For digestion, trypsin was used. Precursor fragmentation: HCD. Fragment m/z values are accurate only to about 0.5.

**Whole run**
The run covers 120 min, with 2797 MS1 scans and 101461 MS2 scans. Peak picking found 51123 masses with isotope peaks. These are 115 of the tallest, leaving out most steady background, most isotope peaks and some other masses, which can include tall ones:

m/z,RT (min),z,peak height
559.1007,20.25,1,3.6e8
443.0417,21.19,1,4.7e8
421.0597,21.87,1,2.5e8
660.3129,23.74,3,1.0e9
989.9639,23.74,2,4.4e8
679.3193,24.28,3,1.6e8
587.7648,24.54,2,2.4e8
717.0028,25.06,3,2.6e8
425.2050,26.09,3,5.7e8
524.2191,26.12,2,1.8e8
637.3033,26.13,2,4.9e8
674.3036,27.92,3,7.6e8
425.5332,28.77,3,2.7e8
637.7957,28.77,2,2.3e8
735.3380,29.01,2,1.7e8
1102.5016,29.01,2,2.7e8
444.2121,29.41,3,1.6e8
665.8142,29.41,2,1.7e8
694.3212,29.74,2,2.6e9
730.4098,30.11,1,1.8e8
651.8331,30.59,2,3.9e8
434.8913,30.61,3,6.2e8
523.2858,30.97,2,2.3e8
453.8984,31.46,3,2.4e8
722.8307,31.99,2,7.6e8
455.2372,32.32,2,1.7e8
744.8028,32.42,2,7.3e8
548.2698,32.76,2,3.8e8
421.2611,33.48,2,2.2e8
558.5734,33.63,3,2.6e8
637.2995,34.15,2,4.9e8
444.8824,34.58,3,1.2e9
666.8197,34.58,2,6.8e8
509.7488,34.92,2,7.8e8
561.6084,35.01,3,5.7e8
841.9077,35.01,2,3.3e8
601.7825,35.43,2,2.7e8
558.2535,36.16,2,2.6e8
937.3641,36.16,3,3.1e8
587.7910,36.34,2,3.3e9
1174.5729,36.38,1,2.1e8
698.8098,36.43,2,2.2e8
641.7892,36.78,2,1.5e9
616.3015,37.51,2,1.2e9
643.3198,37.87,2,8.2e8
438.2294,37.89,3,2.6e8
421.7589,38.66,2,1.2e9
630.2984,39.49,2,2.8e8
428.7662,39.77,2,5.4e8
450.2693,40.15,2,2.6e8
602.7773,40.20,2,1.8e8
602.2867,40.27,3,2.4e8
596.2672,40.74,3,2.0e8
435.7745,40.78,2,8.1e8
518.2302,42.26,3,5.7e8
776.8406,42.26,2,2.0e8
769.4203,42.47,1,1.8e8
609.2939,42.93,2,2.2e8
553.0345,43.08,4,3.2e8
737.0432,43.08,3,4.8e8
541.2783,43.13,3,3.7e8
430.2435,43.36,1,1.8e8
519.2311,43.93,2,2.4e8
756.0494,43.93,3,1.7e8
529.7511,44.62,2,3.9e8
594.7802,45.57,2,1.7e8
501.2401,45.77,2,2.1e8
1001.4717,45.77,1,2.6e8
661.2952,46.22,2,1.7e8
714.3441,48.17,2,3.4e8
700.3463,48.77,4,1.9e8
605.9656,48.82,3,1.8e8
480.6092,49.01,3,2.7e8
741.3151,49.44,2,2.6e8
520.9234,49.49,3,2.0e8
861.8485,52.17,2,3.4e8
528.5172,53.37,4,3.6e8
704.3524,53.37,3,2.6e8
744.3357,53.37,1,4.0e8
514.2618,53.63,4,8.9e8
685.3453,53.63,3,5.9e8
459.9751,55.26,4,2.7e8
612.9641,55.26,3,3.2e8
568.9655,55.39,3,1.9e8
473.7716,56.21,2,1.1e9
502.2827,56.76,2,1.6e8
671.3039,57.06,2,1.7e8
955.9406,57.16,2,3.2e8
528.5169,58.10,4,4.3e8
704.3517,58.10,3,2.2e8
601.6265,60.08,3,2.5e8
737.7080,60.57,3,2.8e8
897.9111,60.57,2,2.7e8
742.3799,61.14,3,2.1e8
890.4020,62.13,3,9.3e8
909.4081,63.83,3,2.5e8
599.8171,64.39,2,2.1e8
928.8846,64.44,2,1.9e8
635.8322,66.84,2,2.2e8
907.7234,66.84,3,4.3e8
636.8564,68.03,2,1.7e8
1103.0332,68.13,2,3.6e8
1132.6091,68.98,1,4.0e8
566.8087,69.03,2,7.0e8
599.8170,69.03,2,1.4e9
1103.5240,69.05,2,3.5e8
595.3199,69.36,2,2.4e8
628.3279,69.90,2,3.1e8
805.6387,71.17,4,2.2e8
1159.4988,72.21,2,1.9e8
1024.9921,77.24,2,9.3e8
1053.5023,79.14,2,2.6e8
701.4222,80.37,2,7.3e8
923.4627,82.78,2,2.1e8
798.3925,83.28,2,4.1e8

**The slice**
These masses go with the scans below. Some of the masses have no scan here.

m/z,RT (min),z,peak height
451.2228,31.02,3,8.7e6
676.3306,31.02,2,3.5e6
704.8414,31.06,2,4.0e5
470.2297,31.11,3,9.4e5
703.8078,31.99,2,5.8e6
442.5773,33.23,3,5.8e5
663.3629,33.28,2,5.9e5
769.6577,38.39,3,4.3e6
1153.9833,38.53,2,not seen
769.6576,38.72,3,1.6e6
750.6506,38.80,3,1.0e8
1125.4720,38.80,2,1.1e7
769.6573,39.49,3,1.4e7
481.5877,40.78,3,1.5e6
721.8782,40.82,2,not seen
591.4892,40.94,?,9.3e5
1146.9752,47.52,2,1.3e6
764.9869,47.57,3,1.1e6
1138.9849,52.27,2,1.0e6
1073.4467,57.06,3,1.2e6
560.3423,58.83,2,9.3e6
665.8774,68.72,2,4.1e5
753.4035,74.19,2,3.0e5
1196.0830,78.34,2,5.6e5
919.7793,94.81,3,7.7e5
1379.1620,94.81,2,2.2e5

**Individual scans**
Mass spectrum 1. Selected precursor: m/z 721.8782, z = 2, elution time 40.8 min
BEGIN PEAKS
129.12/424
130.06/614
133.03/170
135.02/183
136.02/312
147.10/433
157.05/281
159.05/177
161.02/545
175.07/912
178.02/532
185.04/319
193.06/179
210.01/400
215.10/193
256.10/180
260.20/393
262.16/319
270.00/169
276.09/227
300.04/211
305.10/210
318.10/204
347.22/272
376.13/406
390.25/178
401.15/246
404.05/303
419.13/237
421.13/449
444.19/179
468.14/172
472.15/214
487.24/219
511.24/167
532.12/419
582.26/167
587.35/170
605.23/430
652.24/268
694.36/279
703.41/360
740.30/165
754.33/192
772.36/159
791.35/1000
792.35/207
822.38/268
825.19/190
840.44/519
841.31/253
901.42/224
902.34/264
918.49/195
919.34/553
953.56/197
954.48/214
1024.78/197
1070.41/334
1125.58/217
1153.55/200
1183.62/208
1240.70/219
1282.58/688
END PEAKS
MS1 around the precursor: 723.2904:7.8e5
Assigned peaks: y1 +K 147.10; y2 +L 260.20; y4 +NL 487.24; y6 +TD 703.41; y7 +H 840.44; y8 +I 953.56; y10 +TA 1125.58; y11 +D 1240.70; b3 +TTD 318.10; b4 +T 419.13; b7 +AIH 740.30; b10 +TDN 1070.41; b11 +L 1183.62; y1-H2O 129.12; y1-NH3 130.06; b2-H2O 185.04; b3-H2O 300.04; b4-H2O 401.15; b5-H2O 472.15; a2 175.07; y7^2 or b8^2 421.13
Suggested sequence: TTDTAIHTDNLLK
P(correct): 0.99

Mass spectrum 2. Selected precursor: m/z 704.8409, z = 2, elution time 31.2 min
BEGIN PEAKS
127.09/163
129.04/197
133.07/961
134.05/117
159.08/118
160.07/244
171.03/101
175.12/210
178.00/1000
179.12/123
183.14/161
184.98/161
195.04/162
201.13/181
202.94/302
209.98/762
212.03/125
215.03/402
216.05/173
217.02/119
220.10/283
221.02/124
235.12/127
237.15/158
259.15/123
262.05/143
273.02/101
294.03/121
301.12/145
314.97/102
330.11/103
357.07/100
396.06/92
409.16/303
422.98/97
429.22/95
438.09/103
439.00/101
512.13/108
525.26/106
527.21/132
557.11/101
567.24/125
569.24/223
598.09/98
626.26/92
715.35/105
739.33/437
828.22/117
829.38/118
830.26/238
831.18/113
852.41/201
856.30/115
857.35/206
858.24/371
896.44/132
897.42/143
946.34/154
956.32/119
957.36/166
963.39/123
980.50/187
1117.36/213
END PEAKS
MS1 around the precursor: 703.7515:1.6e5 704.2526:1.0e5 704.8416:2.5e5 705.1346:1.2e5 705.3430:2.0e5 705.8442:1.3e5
Assigned peaks: y1 +R 175.12; y3 +PH 409.16; y4 +C(cam) 569.24; y6 +GL 739.33; y7 +L 852.41; y8 +Q 980.50; b3 +(cam)-GGE 301.12; b4 +Q 429.22; b5 +Q 557.11; a3 273.02
Suggested sequence: (cam)-GGEQQLGLC(cam)PHR
P(correct): 0.25
Alternatives: GGE(cam)QQLGLC(cam)PHR (0.10); none of these (0.65)

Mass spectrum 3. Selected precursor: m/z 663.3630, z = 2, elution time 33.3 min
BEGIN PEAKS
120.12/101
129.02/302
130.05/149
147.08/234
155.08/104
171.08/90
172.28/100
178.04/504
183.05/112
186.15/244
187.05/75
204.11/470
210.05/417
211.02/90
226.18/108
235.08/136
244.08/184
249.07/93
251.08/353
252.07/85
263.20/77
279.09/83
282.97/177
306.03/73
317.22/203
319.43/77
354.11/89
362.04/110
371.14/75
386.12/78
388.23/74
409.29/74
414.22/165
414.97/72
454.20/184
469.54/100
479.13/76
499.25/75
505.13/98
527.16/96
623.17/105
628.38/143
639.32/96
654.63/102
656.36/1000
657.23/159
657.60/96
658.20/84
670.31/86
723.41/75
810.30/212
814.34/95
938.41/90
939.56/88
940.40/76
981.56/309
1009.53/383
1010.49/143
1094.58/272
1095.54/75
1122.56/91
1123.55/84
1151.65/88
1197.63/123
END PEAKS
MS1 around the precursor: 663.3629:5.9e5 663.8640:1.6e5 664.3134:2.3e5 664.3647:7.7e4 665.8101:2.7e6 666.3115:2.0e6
Assigned peaks: y1 +K 147.08; y2 +G 204.11; y3 +L 317.22; y4 +A 388.23; y7 +PGQ 670.31; b4 414.22; b5 +L 527.16; b6 +E 656.36; b8 +PG 810.30; b9 +Q 938.41; b10 +A 1009.53; b11 +L 1122.56; y4-NH3 371.14; b6-NH3 639.32; a1 129.02; a4 386.12; a6 628.38; a2 or y2-H2O 186.15; y11-H2O or a11 1094.58; y12-H2O or a12 1151.65; p-H2O^2 654.63; b6 M+1 657.23; b10 M+1 1010.49
Suggested sequence: RGAELEPGQALGK
P(correct): 0.99

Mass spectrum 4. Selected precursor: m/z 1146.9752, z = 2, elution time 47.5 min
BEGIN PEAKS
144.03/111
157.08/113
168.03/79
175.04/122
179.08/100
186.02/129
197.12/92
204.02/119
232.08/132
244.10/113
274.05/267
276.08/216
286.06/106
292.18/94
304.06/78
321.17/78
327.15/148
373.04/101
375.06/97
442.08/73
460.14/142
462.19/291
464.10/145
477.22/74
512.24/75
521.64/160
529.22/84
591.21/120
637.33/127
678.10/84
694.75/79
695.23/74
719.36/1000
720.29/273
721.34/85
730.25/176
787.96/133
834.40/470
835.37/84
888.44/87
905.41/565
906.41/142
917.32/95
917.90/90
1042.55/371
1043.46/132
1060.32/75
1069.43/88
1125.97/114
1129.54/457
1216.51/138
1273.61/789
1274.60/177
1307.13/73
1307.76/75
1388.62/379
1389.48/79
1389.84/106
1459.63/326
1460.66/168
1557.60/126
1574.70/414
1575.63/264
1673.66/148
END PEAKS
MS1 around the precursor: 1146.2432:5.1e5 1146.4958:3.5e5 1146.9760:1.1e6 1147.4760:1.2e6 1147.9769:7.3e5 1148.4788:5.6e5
Assigned peaks: y1 +R 175.04; y2 +T 276.08; y3 +W 462.19; y4 +E 591.21; y9 1042.55; y10 +S 1129.54; y11 +S 1216.51; y12 +G 1273.61; y12^2 637.33; y13 +D 1388.62; y14 +A 1459.63; y15 +D 1574.70; y16 +V 1673.66; y17^2 +C(cam) 917.32; b1 +(carb)-L 157.08; b2 +S 244.10; b4 +TD 460.14; y8-NH3 888.44; y15-NH3 1557.60; b3-H2O 327.15; b4-H2O 442.08; y6 or b6 719.36; y14^2 or b14^2 730.25; y15^2 or b15^2 787.96; y7 or b7 834.40; y8 or b8 905.41; y9 M+1 1043.46; y12 M+1 1274.60; y13 M+1 1389.48; y14 M+1 1460.66; y15 M+1 1575.63
Suggested sequence: (carb)-LSTDC(cam)VDADGSSHADGAEWTR
P(correct): 0.65
Alternatives: none of these (0.35)

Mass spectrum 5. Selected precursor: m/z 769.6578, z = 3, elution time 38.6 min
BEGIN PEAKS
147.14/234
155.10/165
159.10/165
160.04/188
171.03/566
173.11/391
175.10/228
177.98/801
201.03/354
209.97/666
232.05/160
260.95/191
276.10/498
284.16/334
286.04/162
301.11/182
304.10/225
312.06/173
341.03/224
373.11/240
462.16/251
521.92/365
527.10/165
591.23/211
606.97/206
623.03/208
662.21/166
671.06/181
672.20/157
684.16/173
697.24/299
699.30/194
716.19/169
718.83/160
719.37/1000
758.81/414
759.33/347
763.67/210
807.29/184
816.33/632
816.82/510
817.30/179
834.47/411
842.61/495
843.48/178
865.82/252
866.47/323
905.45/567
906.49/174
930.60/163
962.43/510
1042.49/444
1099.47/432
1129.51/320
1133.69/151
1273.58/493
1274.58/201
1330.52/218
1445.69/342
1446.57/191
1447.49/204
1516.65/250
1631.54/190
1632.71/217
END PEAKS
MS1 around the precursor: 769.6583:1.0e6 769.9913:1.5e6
Assigned peaks: y1 +R 175.10; y2 +T 276.10; y3 +W 462.16; y4 +E 591.23; y5 +A 662.21; y6 +G 719.37; y7 +D 834.47; y8 +A 905.45; y9 +H 1042.49; y9^2 521.92; y10 +S 1129.51; y12 +GS 1273.58; y13 +D(cam) 1445.69; y14 +A 1516.65; y14^2 758.81; y15 +D 1631.54; y15^2 816.33; y16^2 +V 865.82; b2 +LS 201.03; b3-H2O 284.16; a2 173.11; p-H2O^3 763.67; Imm-W 159.10; y8 M+1 906.49; y12 M+1 1274.58; y13 M+1 1446.57; y15 M+1 1632.71
Suggested sequence: LSTDC(cam)VDAD(cam)GSSHADGAEWTR
P(correct): 0.65
Alternatives: LSTDC(cam)VDADGSSH(cam)ADGAEWTR (0.05); none of these (0.30)

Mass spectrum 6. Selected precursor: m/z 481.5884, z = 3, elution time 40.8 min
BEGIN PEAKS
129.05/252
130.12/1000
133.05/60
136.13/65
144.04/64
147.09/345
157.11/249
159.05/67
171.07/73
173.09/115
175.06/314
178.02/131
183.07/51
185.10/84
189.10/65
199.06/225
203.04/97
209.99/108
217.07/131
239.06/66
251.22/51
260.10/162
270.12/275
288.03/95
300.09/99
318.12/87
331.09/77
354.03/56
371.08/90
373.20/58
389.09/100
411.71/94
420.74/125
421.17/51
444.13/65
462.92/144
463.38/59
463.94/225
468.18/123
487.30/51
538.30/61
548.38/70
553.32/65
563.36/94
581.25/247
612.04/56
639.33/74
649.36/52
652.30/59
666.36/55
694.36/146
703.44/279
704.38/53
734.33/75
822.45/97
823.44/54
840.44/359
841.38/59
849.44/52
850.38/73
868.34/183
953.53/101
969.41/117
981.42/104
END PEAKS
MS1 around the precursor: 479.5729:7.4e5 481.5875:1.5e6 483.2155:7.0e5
The same neutral mass as scan 1, in a different charge state and at about the same time. The peaks in common include that scan's b3, y1, y2, y4, y6, y7 and y8.
Assigned peaks: y1 +K 147.09; y2 +L 260.10; y3 +L 373.20; y4 +N 487.30; y6 +TD 703.44; y7 +H 840.44; y7^2 420.74; y8 +I 953.53; y10^2 +TA 563.36; b2 +TT 203.04; b3 +D 318.12; b7^2 371.08; y1-H2O 129.05; y1-NH3 130.12; y7-H2O 822.45; y7-H2O^2 411.71; b2-H2O 185.10; b3-H2O 300.09; a2 175.06; y6 M+1 704.38
Suggested sequence: TTDTAIHTDNLLK
P(correct): 0.99

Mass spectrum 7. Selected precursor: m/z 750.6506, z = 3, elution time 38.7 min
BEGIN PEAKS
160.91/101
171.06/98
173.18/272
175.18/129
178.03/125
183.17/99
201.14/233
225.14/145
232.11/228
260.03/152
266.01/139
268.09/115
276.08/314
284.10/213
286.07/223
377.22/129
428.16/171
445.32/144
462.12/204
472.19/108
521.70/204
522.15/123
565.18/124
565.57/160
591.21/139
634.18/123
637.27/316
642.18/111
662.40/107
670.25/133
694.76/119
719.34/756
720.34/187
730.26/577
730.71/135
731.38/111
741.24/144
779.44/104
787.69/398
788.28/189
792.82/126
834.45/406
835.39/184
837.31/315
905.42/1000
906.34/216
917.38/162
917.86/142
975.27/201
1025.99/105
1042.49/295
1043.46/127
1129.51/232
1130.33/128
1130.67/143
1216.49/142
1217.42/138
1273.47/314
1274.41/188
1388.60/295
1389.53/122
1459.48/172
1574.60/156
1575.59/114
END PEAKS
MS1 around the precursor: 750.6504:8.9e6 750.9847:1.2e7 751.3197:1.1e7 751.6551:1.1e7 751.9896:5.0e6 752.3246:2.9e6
Assigned peaks: y1 +R 175.18; y2 +T 276.08; y3 +W 462.12; y4 +E 591.21; y5 +A 662.40; y6 +G 719.34; y7 +D 834.45; y8 +A 905.42; y9 +H 1042.49; y9^2 521.70; y10 +S 1129.51; y10^2 565.57; y10^3 377.22; y11 +S 1216.49; y12 +G 1273.47; y12^2 637.27; y13 +D 1388.60; y13^2 694.76; y14^2 +A 730.26; y15 +D 1574.60; y15^2 787.69; y16^2 +V 837.31; y17^2 +C(cam) 917.38; y18^2 +D 975.27; b2 +LS 201.14; b2-H2O 183.17; b3-H2O 284.10; a2 173.18; y6 M+1 720.34; y7 M+1 835.39; y8 M+1 906.34; y9 M+1 1043.46; y10 M+1 1130.33; y12 M+1 1274.41; y13 M+1 1389.53; y15 M+1 1575.59
Suggested sequence: LSTDC(cam)VDADGSSHADGAEWTR
P(correct): 0.99

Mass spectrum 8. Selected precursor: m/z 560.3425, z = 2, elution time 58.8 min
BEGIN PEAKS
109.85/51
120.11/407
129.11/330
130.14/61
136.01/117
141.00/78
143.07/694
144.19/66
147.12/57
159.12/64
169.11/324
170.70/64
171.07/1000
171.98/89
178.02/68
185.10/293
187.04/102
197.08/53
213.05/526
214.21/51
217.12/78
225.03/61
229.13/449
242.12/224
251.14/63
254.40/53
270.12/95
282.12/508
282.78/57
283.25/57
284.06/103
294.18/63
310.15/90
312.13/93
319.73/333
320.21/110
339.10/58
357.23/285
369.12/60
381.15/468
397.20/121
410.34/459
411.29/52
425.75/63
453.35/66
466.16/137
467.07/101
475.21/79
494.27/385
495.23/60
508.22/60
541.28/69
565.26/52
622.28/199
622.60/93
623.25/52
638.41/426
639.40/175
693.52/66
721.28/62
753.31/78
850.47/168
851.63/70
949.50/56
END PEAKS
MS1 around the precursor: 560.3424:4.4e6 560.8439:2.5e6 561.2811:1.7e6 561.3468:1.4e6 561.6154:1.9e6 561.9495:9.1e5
Assigned peaks: y2 +PL 229.13; y3 +K 357.23; y5 +AL 541.28; y6 +P 638.41; y6^2 319.73; y8 +PD 850.47; y8^2 425.75; y9 +V 949.50; b2 +AV 171.07; b3 +V 270.12; y4-NH3 453.35; a2 143.07; a3 242.12; a7 622.28; y6 M+1 639.40; y8 M+1 851.63
Suggested sequence: AVVPDPALKPL
P(correct): 0.99

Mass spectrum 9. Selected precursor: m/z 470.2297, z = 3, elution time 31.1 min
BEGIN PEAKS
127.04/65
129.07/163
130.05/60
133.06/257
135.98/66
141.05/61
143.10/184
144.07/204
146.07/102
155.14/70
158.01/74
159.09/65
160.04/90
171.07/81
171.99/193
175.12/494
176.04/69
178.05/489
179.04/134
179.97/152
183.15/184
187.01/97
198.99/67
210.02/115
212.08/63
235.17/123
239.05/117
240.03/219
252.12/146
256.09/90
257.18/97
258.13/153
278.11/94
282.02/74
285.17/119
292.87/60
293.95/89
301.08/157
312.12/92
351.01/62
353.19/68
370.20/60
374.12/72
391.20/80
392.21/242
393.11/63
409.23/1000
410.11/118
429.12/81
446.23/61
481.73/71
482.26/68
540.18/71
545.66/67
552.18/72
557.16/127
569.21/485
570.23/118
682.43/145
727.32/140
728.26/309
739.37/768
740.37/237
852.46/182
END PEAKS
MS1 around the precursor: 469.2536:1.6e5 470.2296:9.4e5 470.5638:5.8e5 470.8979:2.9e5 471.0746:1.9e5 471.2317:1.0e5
Assigned peaks: y1 +R 175.12; y2 +H 312.12; y3 +P 409.23; y4 +C(cam) 569.21; y5 +L 682.43; y6 +G 739.37; y7 +L 852.46; b2 +(cam)-GG 171.99; b3 +E 301.08; b4 +Q 429.12; b5 +Q 557.16; b7 +LG 727.32; y1-NH3 158.01; y3-H2O 391.20; y3-NH3 392.21; y4-NH3 552.18; a2 144.07; y4^2 or y7^3 285.17; y3-NH3 M+1 393.11; y3 M+1 410.11; y4 M+1 570.23; y6 M+1 740.37
Suggested sequence: (cam)-GGEQQLGLC(cam)PHR
P(correct): 0.75
Alternatives: none of these (0.25)

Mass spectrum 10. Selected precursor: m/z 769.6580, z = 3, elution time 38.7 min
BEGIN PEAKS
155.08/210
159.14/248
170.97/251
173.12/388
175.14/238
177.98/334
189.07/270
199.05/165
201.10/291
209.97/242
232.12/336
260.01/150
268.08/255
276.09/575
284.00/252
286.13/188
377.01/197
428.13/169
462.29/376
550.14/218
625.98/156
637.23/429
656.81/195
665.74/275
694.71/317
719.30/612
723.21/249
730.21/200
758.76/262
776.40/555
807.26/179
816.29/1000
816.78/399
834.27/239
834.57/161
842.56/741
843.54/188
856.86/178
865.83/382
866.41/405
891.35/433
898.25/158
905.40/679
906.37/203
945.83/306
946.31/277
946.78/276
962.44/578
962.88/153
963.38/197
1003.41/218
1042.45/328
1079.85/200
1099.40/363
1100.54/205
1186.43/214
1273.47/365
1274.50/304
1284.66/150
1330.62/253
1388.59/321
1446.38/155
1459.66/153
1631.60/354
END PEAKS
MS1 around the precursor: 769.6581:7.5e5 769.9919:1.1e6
Compared with scan 7, this peptide measures about 57.02 Da heavier. Recurring here: that scan's b2, y1, y2 and y3. Shifted by that mass: that scan's y5 to 719.30, y6 to 776.40, y7 to 891.35, y8 to 962.44, y9 to 1099.40.
Assigned peaks: y1 +R 175.14; y2 +T 276.09; y3 +W 462.29; y3^2 232.12; y5 +AE(cam) 719.30; y6 +G 776.40; y7 +D 891.35; y8 +A 962.44; y9 +H 1099.40; y9^2 550.14; y10 +S 1186.43; y11 +S 1273.47; y11^2 637.23; y12 +G 1330.62; y12^2 665.74; y13^2 +D 723.21; y14^2 +A 758.76; y15 +D 1631.60; y15^2 816.29; y16^2 +V 865.83; y17^2 +C(cam) 945.83; y18^2 +D 1003.41; b2 +LS 201.10; y12-H2O^2 656.81; y15-H2O^2 807.26; y16-H2O^2 856.86; a2 173.12; Imm-W 159.14; y9 M+1 1100.54; y11 M+1 1274.50
Suggested sequence: LSTDC(cam)VDADGSSHADGAE(cam)WTR
P(correct): 0.55
Alternatives: LSTDC(cam)VDADGSSHAD(cam)GAEWTR (0.10); LSTDC(cam)VDADGSSH(cam)ADGAEWTR (0.05); none of these (0.30)

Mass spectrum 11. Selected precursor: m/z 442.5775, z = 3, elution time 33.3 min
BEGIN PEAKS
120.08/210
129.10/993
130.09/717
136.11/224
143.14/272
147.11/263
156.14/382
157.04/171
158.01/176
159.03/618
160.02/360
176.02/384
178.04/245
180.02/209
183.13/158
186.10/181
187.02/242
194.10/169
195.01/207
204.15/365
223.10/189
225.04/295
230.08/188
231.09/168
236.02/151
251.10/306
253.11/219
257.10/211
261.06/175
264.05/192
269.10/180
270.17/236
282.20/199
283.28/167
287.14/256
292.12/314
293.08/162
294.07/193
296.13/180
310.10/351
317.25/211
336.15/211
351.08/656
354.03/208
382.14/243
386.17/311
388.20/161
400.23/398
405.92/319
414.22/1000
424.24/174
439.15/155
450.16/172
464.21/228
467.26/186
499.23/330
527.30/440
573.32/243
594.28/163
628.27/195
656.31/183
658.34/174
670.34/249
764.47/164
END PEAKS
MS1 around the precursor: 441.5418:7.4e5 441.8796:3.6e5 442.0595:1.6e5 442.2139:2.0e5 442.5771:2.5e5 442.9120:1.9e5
Same neutral mass as scan 3, at another charge and at about the same time. Recurring here: scan 3's b4, b5, b6, y1, y2, y3, y4 and y7.
Assigned peaks: y1 +K 147.11; y2 +G 204.15; y3 +L 317.25; y4 +A 388.20; y6 +GQ 573.32; y6^2 287.14; y7 +P 670.34; y7^2 336.15; y8^2 +E 400.23; b3^2 +RGA 143.14; b4 +E 414.22; b5 +L 527.30; b6 +E 656.31; b8^2 +PG 405.92; a1 or y1-H2O 129.10; a2 or y2-H2O 186.10
Suggested sequence: RGAELEPGQALGK
P(correct): 0.99

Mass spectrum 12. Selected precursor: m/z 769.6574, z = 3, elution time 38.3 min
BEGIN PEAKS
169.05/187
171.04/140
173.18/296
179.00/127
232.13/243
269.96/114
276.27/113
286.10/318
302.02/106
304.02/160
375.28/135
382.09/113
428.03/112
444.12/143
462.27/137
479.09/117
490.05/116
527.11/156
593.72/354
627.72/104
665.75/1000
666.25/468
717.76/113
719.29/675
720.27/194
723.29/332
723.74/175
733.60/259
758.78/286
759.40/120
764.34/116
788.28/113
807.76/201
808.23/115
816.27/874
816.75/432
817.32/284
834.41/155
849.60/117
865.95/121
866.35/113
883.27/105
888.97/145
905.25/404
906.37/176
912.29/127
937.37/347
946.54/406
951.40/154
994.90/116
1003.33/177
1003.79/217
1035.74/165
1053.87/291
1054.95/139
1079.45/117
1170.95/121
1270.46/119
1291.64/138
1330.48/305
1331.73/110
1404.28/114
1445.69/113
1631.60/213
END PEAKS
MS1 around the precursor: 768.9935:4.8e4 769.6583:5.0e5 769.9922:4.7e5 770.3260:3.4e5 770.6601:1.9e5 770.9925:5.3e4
Relative to scan 7, the neutral mass is about 57.02 Da heavier. The peaks in common include scan 7's y2, y3, y6, y7 and y8. Shifted by that mass, divided by the ion's charge: scan 7's y10^2 to 593.72, y12 to 1330.48, y12^2 to 665.75, y13 to 1445.69, y13^2 to 723.29.
Assigned peaks: y2 +TR 276.27; y3 +W 462.27; y6 +GAE 719.29; y7 +D 834.41; y8 +A 905.25; y10^2 +SH(cam) 593.72; y12 +GS 1330.48; y12^2 665.75; y13 +D 1445.69; y13^2 723.29; y14^2 +A 758.78; y15 +D 1631.60; y15^2 816.27; y16^2 +V 865.95; y18^2 +DC(cam) 1003.79; y19^2 +T 1053.87; b3 +LST 302.02; a2 173.18; y6 M+1 720.27; y8 M+1 906.37
Suggested sequence: LSTDC(cam)VDADGSSH(cam)ADGAEWTR
P(correct): 0.70
Alternatives: none of these (0.30)

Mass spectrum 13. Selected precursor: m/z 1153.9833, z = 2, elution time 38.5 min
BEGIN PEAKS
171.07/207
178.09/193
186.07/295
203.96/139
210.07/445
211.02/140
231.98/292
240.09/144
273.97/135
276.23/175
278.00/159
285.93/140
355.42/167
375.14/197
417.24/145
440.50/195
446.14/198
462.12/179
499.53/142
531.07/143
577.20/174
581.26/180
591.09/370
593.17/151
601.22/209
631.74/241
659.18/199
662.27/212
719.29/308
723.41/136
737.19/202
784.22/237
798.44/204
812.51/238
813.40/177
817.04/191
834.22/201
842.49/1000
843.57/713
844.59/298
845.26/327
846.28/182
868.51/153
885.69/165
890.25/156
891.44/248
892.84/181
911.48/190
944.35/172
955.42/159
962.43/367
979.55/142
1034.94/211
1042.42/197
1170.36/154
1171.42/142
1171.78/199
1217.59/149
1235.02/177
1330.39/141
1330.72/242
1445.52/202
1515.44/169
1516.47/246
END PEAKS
Compared with scan 7, this peptide measures about 57.02 Da heavier. Shared peaks include scan 7's y2, y3, y4, y5 and y6. Moved by the same mass, divided by the ion's charge: that scan's y7 to 891.44, y8 to 962.43, y12 to 1330.72, y13 to 1445.52, y13^2 to 723.41.
Assigned peaks: y2 +TR 276.23; y3 +W 462.12; y4 +E 591.09; y5 +A 662.27; y6 +G 719.29; y7 +D(cam) 891.44; y8 +A 962.43; y12 1330.72; y13 +D 1445.52; y13^2 723.41; y14 +A 1516.47; b4 417.24; b5 +C(cam) 577.20; y8-H2O 944.35; a3 273.97; a8 834.22
Suggested sequence: LSTDC(cam)VDADGSSHAD(cam)GAEWTR
P(correct): 0.65
Alternatives: none of these (0.35)

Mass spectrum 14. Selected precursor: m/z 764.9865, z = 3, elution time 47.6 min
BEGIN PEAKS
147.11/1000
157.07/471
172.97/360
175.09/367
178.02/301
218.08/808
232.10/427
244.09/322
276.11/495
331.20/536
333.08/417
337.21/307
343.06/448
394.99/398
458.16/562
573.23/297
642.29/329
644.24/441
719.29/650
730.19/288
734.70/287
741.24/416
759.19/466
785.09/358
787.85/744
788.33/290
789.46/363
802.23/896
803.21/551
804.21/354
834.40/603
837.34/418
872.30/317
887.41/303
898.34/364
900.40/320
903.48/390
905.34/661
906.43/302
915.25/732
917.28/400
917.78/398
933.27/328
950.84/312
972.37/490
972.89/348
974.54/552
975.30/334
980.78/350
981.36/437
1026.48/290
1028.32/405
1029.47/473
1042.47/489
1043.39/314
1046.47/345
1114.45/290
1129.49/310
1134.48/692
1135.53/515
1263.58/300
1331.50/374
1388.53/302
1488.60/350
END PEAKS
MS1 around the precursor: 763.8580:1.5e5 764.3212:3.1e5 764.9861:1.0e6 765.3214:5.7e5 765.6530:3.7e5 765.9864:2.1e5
Against scan 7, this peptide measures about 43.01 Da heavier. Shared peaks include that scan's y1, y2, y7, y9, y10, y16^2 and y17^2. Shifted by that mass: that scan's b2 to 244.09.
Assigned peaks: y1 +R 175.09; y2 +T 276.11; y7 834.40; y9 +HA 1042.47; y10 +S 1129.49; y16^2 837.34; y17^2 +C(cam) 917.28; b1 +(carb)-L 157.07; b2 +S 244.09; y4-H2O 573.23; y6 or b6 719.29; y14^2 or b14^2 730.19; y15^2 or b15^2 787.85; y8 or b8 905.34; y13 or b13 1388.53; p-H2O^3 759.19; y9 M+1 1043.39
Suggested sequence: (carb)-LSTDC(cam)VDADGSSHADGAEWTR
P(correct): 0.85
Alternatives: none of these (0.15)

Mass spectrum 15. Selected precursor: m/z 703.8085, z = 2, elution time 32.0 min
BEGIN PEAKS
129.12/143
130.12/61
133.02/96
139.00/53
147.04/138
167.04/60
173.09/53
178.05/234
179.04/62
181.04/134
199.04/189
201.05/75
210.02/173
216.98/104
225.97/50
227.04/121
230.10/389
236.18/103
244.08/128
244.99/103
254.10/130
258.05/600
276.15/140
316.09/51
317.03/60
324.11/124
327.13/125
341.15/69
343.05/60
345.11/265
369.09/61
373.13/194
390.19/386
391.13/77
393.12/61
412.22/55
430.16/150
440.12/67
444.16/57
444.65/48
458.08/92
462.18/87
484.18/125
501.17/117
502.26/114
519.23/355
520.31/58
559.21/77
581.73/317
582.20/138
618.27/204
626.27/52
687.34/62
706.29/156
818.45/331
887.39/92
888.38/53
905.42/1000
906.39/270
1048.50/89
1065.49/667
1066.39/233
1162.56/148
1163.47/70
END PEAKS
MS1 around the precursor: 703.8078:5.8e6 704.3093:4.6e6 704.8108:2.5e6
Assigned peaks: y1 +K 147.04; y2 +E 276.15; y3 +N 390.19; y4 +E 519.23; y5 +V 618.27; y7 +LS 818.45; y8 +S 905.42; y9 +C(cam) 1065.49; y10 +P 1162.56; y10^2 581.73; y1-H2O 129.12; y3-NH3 373.13; y4-H2O 501.17; y6-H2O 687.34; y8-H2O 887.39; y9-NH3 1048.50; b2-H2O 227.04; b3-H2O 324.11; b4-H2O 484.18; a2 216.98; y3 M+1 391.13; y4 M+1 520.31; y8 M+1 906.39; y9 M+1 1066.39; y10 M+1 1163.47
Suggested sequence: EDPC(cam)SLSVENEK
P(correct): 0.99

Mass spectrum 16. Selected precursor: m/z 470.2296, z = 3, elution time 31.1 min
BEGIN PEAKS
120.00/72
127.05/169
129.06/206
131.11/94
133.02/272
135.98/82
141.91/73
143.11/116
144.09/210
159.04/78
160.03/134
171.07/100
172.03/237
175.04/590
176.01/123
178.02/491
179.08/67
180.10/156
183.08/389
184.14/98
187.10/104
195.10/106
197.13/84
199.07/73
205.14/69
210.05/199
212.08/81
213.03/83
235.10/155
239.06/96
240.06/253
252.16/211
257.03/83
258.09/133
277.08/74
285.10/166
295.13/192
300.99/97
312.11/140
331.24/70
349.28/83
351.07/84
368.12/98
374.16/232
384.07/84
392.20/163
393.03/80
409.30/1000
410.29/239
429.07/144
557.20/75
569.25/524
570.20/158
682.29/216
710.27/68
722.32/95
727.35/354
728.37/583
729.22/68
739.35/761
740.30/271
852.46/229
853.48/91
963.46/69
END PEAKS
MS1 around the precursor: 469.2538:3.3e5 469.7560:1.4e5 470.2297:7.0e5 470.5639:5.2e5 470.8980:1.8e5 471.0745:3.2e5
Assigned peaks: y1 +R 175.04; y2 +H 312.11; y3 +P 409.30; y3^2 205.14; y4 +C(cam) 569.25; y5 +L 682.29; y6 +G 739.35; y7 +L 852.46; b2 +(cam)-GG 172.03; b3 +E 300.99; b4 +Q 429.07; b5 +Q 557.20; b7 +LG 727.35; y2-NH3 295.13; y3-NH3 392.20; y6-NH3 722.32; y8-NH3 963.46; b7-NH3 710.27; a2 144.09; y4^2 or y7^3 285.10; y3 M+1 410.29; y4 M+1 570.20; y6 M+1 740.30; y7 M+1 853.48
Suggested sequence: (cam)-GGEQQLGLC(cam)PHR
P(correct): 0.75
Alternatives: none of these (0.25)

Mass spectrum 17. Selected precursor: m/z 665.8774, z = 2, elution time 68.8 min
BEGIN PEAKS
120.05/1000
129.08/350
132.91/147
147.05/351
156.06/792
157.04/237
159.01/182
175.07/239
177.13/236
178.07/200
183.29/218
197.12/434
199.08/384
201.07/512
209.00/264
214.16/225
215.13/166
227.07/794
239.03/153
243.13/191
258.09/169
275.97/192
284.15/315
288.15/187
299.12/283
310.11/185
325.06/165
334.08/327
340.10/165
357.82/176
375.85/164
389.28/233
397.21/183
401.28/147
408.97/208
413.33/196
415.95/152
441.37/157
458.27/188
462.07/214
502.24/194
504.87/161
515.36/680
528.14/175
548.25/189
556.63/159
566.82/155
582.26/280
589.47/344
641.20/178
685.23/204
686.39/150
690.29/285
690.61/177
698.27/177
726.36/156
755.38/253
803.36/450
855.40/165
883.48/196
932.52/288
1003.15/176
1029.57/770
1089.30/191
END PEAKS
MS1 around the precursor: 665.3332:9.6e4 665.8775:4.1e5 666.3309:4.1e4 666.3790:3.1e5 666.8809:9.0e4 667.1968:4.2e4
Assigned peaks: y1 +K 147.05; y2 +E 275.97; y3 +L 389.28; y4 +L 502.24; y5 +S 589.47; y6 +T 690.29; y7 +L 803.36; y8 +E 932.52; y9 +P 1029.57; y9^2 515.36; b2 +LS 201.07; b5 +TPE 528.14; b6 +L 641.20; y1-H2O 129.08; y2-H2O 258.09; b3-H2O 284.15
Suggested sequence: LSTPELTSLLEK
P(correct): 0.99

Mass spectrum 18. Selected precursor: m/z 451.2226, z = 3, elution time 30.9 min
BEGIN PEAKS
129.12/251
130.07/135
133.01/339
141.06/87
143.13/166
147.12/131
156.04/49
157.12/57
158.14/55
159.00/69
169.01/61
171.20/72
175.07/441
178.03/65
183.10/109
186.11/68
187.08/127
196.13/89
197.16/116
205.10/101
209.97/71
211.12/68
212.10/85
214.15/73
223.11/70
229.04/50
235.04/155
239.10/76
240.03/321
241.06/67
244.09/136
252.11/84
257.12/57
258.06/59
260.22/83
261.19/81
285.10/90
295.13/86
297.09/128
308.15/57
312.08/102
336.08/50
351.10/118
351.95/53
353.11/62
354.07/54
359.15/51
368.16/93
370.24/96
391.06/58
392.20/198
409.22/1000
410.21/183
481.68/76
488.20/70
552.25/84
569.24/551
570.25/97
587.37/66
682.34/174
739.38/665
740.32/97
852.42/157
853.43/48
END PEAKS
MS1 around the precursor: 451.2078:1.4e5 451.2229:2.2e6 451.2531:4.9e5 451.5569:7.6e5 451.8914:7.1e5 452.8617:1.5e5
Assigned peaks: y1 +R 175.07; y2 +H 312.08; y3 +P 409.22; y3^2 205.10; y4 +C(cam) 569.24; y5 +L 682.34; y6 +G 739.38; y7 +L 852.42; b3 +GGE 244.09; y2-NH3 295.13; y4-NH3 552.25; y4^2 or y7^3 285.10; y6^2 or y9^3 370.24; b8^2 or y3-NH3 392.20; y3 M+1 410.21; y4 M+1 570.25; y6 M+1 740.32; y7 M+1 853.43
Suggested sequence: GGEQQLGLC(cam)PHR
P(correct): 0.99

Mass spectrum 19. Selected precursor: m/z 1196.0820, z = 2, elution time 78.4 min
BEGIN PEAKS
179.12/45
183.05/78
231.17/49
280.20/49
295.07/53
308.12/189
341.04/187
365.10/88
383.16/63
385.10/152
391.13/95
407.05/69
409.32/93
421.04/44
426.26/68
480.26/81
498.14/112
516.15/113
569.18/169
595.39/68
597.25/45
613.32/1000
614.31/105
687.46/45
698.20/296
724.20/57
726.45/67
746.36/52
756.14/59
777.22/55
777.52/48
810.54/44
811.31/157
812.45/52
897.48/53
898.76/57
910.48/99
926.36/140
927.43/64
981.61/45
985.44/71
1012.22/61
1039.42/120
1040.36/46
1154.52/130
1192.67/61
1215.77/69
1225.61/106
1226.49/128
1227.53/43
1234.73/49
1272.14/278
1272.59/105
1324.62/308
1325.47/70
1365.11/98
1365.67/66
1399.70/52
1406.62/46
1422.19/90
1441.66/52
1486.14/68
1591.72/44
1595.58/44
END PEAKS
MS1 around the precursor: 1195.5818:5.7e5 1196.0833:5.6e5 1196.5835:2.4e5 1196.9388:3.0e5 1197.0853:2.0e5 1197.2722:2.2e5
Assigned peaks: y5 516.15; y6 +P 613.32; y7 +L 726.45; b3 +SHC(cam) 385.10; b4 +I 498.14; b5 +A 569.18; b6 +E 698.20; b11 1226.49; y6-H2O 595.39; b4-H2O 480.26; y6 M+1 614.31; b11 M+1 1227.53
Suggested sequence: SHC(cam)IAEVDKDAVPENLPPLTAD
P(correct): 0.99

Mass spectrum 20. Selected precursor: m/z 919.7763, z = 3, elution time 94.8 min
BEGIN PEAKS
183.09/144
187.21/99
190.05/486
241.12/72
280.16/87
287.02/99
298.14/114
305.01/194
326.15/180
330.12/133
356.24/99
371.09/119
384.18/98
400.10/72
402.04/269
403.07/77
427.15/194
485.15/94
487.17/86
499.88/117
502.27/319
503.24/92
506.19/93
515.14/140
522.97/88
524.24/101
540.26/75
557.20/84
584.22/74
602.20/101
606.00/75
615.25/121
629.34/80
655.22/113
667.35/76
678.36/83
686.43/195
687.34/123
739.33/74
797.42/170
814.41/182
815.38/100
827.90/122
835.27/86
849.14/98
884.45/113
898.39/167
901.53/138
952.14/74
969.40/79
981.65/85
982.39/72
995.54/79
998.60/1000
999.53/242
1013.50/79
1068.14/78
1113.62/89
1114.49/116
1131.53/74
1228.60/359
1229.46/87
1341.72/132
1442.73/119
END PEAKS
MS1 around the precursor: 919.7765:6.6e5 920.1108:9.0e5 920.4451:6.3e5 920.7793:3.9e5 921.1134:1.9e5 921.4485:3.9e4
Assigned peaks: y4 502.27; y6 +AL 686.43; y7 +Q 814.41; y8 +S 901.53; y9 +P 998.60; y9^2 499.88; y10 +D 1113.62; y10^2 557.20; y11 +D 1228.60; y12 +L 1341.72; y13 +T 1442.73; b1 +(ac)-M(ox) 190.05; b2 +D 305.01; b3 +P 402.04; b4 +L 515.14; b5 +S 602.20; y7-NH3 797.42; b2-H2O 287.02; b3-H2O 384.18; b5-H2O 584.22; y5 or y11^2 615.25; y8-NH3 or y16-H2O^2 884.45; b3 M+1 403.07; y4 M+1 503.24; y7 M+1 815.38; y9 M+1 999.53; y11 M+1 1229.46
Suggested sequence: (ac)-M(ox)DPLSELQDDLTLDDPSQALNQLK
P(correct): 0.99

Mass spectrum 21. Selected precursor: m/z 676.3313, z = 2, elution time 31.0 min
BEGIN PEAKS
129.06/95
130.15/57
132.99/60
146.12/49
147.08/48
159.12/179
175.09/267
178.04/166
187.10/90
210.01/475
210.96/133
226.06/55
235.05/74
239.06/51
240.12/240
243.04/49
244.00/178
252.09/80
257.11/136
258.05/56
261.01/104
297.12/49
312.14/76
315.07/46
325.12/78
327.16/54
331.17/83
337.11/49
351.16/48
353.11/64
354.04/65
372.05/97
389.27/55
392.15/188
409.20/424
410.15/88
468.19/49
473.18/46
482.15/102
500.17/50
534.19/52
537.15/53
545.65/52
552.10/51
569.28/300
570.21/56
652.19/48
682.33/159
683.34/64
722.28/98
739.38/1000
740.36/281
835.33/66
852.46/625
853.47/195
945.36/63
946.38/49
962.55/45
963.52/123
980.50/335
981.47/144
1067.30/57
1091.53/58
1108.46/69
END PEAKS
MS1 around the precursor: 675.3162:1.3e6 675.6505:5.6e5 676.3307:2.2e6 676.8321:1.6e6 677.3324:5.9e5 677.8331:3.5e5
Same neutral mass as scan 18, at another charge and at about the same time. Recurring here: scan 18's b3, y1, y2, y3, y4, y5, y6 and y7.
Assigned peaks: y1 +R 175.09; y2 +H 312.14; y3 +P 409.20; y4 +C(cam) 569.28; y5 +L 682.33; y6 +G 739.38; y7 +L 852.46; y8 +Q 980.50; y9 +Q 1108.46; b3 +GGE 244.00; b4 +Q 372.05; b5 +Q 500.17; y3-NH3 392.15; y6-NH3 722.28; y7-NH3 835.33; y8-NH3 963.52; y9-NH3 1091.53; b3-H2O 226.06; b4-H2O 354.04; b5-H2O 482.15; b7-H2O 652.19; y3 M+1 410.15; y4 M+1 570.21; y5 M+1 683.34; y6 M+1 740.36; y7 M+1 853.47; y8 M+1 981.47
Suggested sequence: GGEQQLGLC(cam)PHR
P(correct): 0.99

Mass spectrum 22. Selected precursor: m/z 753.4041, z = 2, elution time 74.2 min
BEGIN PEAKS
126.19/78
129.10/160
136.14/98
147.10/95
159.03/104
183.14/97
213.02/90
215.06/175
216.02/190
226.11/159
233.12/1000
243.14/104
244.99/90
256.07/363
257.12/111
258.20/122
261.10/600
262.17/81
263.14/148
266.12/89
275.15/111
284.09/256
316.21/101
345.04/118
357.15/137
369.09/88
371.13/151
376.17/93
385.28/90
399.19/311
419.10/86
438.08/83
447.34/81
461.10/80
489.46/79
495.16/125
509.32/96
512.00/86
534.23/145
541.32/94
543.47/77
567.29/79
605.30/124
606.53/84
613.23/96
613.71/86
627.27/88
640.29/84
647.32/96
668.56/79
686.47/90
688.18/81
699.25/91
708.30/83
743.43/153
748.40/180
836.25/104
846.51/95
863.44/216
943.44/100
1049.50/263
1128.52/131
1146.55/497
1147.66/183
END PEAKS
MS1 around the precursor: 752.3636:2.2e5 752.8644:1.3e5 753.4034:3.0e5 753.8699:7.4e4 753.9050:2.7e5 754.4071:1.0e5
Assigned peaks: y1 +K 147.10; y2 +Q 275.15; y3 +T 376.17; y4 +A 447.34; y5 +S 534.23; y6 +L 647.32; y7 +T 748.40; y8 +D 863.44; y9 +W 1049.50; y10 +P 1146.55; b2 +FI 261.10; y1-H2O 129.10; y10-H2O 1128.52; b2-H2O 243.14; a2 233.12; Imm-W 159.03; y10 M+1 1147.66
Suggested sequence: FIVPWDTLSATQK
P(correct): 0.99

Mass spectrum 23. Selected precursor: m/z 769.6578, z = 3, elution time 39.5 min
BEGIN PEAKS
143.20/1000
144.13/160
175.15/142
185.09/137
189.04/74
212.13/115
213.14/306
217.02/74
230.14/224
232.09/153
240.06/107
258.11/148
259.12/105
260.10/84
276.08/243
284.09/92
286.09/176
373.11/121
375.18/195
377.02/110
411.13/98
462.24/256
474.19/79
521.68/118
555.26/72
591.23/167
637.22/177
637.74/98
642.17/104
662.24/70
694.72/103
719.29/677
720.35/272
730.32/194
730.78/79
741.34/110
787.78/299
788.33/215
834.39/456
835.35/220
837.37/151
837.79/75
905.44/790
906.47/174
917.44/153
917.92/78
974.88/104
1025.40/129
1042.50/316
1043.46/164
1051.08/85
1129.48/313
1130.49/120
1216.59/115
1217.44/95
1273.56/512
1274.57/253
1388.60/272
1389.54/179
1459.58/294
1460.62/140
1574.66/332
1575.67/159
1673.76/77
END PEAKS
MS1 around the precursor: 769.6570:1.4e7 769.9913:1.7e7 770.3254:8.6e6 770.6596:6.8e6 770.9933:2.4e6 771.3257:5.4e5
Compared with scan 7, the neutral mass is about 57.02 Da heavier. Recurring here: that scan's y13, y13^2, y14^2, y15, y15^2, y16^2, y17^2 and y18^2. Shifted by that mass: scan 7's b2 to 258.11.
Assigned peaks: y1 +R 175.15; y2 +T 276.08; y3 +W 462.24; y3^2 232.09; y4 +E 591.23; y5 +A 662.24; y6 +G 719.29; y7 +D 834.39; y8 +A 905.44; y9 +H 1042.50; y9^2 521.68; y10 +S 1129.48; y11 +S 1216.59; y12 +G 1273.56; y12^2 637.22; y13 +D 1388.60; y13^2 694.72; y14 +A 1459.58; y14^2 730.32; y15 +D 1574.66; y15^2 787.78; y16 +V 1673.76; y16^2 837.37; y17^2 +C(cam) 917.44; y18^2 +D 974.88; b2 +(cam)-LS 258.11; b4 +TD 474.19; b2-H2O 240.06; a1 143.20; a2 230.14; y19^2 or y9-NH3 1025.40; y6 M+1 720.35; y7 M+1 835.35; y8 M+1 906.47; y9 M+1 1043.46; y10 M+1 1130.49; y11 M+1 1217.44; y12 M+1 1274.57; y13 M+1 1389.54; y14 M+1 1460.62; y15 M+1 1575.67
Suggested sequence: (cam)-LSTDC(cam)VDADGSSHADGAEWTR
P(correct): 0.50
Alternatives: none of these (0.50)

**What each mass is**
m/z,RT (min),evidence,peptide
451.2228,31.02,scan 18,GGEQQLGLC(cam)PHR
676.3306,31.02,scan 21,GGEQQLGLC(cam)PHR
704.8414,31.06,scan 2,(cam)-GGEQQLGLC(cam)PHR (only a guess)
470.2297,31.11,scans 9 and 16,(cam)-GGEQQLGLC(cam)PHR (uncertain)
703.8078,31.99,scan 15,EDPC(cam)SLSVENEK
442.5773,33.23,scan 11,RGAELEPGQALGK
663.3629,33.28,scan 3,RGAELEPGQALGK
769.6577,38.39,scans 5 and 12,LSTDC(cam)VDADGSSH(cam)ADGAEWTR (uncertain)
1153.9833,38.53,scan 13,LSTDC(cam)VDADGSSHAD(cam)GAEWTR (uncertain)
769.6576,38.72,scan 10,LSTDC(cam)VDADGSSHADGAE(cam)WTR (uncertain)
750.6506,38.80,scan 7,LSTDC(cam)VDADGSSHADGAEWTR
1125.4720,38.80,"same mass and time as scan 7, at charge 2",LSTDC(cam)VDADGSSHADGAEWTR
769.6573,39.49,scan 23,(cam)-LSTDC(cam)VDADGSSHADGAEWTR (uncertain)
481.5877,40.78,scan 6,TTDTAIHTDNLLK
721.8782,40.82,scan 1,TTDTAIHTDNLLK
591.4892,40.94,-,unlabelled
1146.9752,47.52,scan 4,(carb)-LSTDC(cam)VDADGSSHADGAEWTR (uncertain)
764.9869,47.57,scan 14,(carb)-LSTDC(cam)VDADGSSHADGAEWTR
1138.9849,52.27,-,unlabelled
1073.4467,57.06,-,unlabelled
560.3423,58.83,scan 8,AVVPDPALKPL
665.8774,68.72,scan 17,LSTPELTSLLEK
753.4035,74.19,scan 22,FIVPWDTLSATQK
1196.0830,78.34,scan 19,SHC(cam)IAEVDKDAVPENLPPLTAD
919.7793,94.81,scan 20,(ac)-M(ox)DPLSELQDDLTLDDPSQALNQLK
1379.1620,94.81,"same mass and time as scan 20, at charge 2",(ac)-M(ox)DPLSELQDDLTLDDPSQALNQLK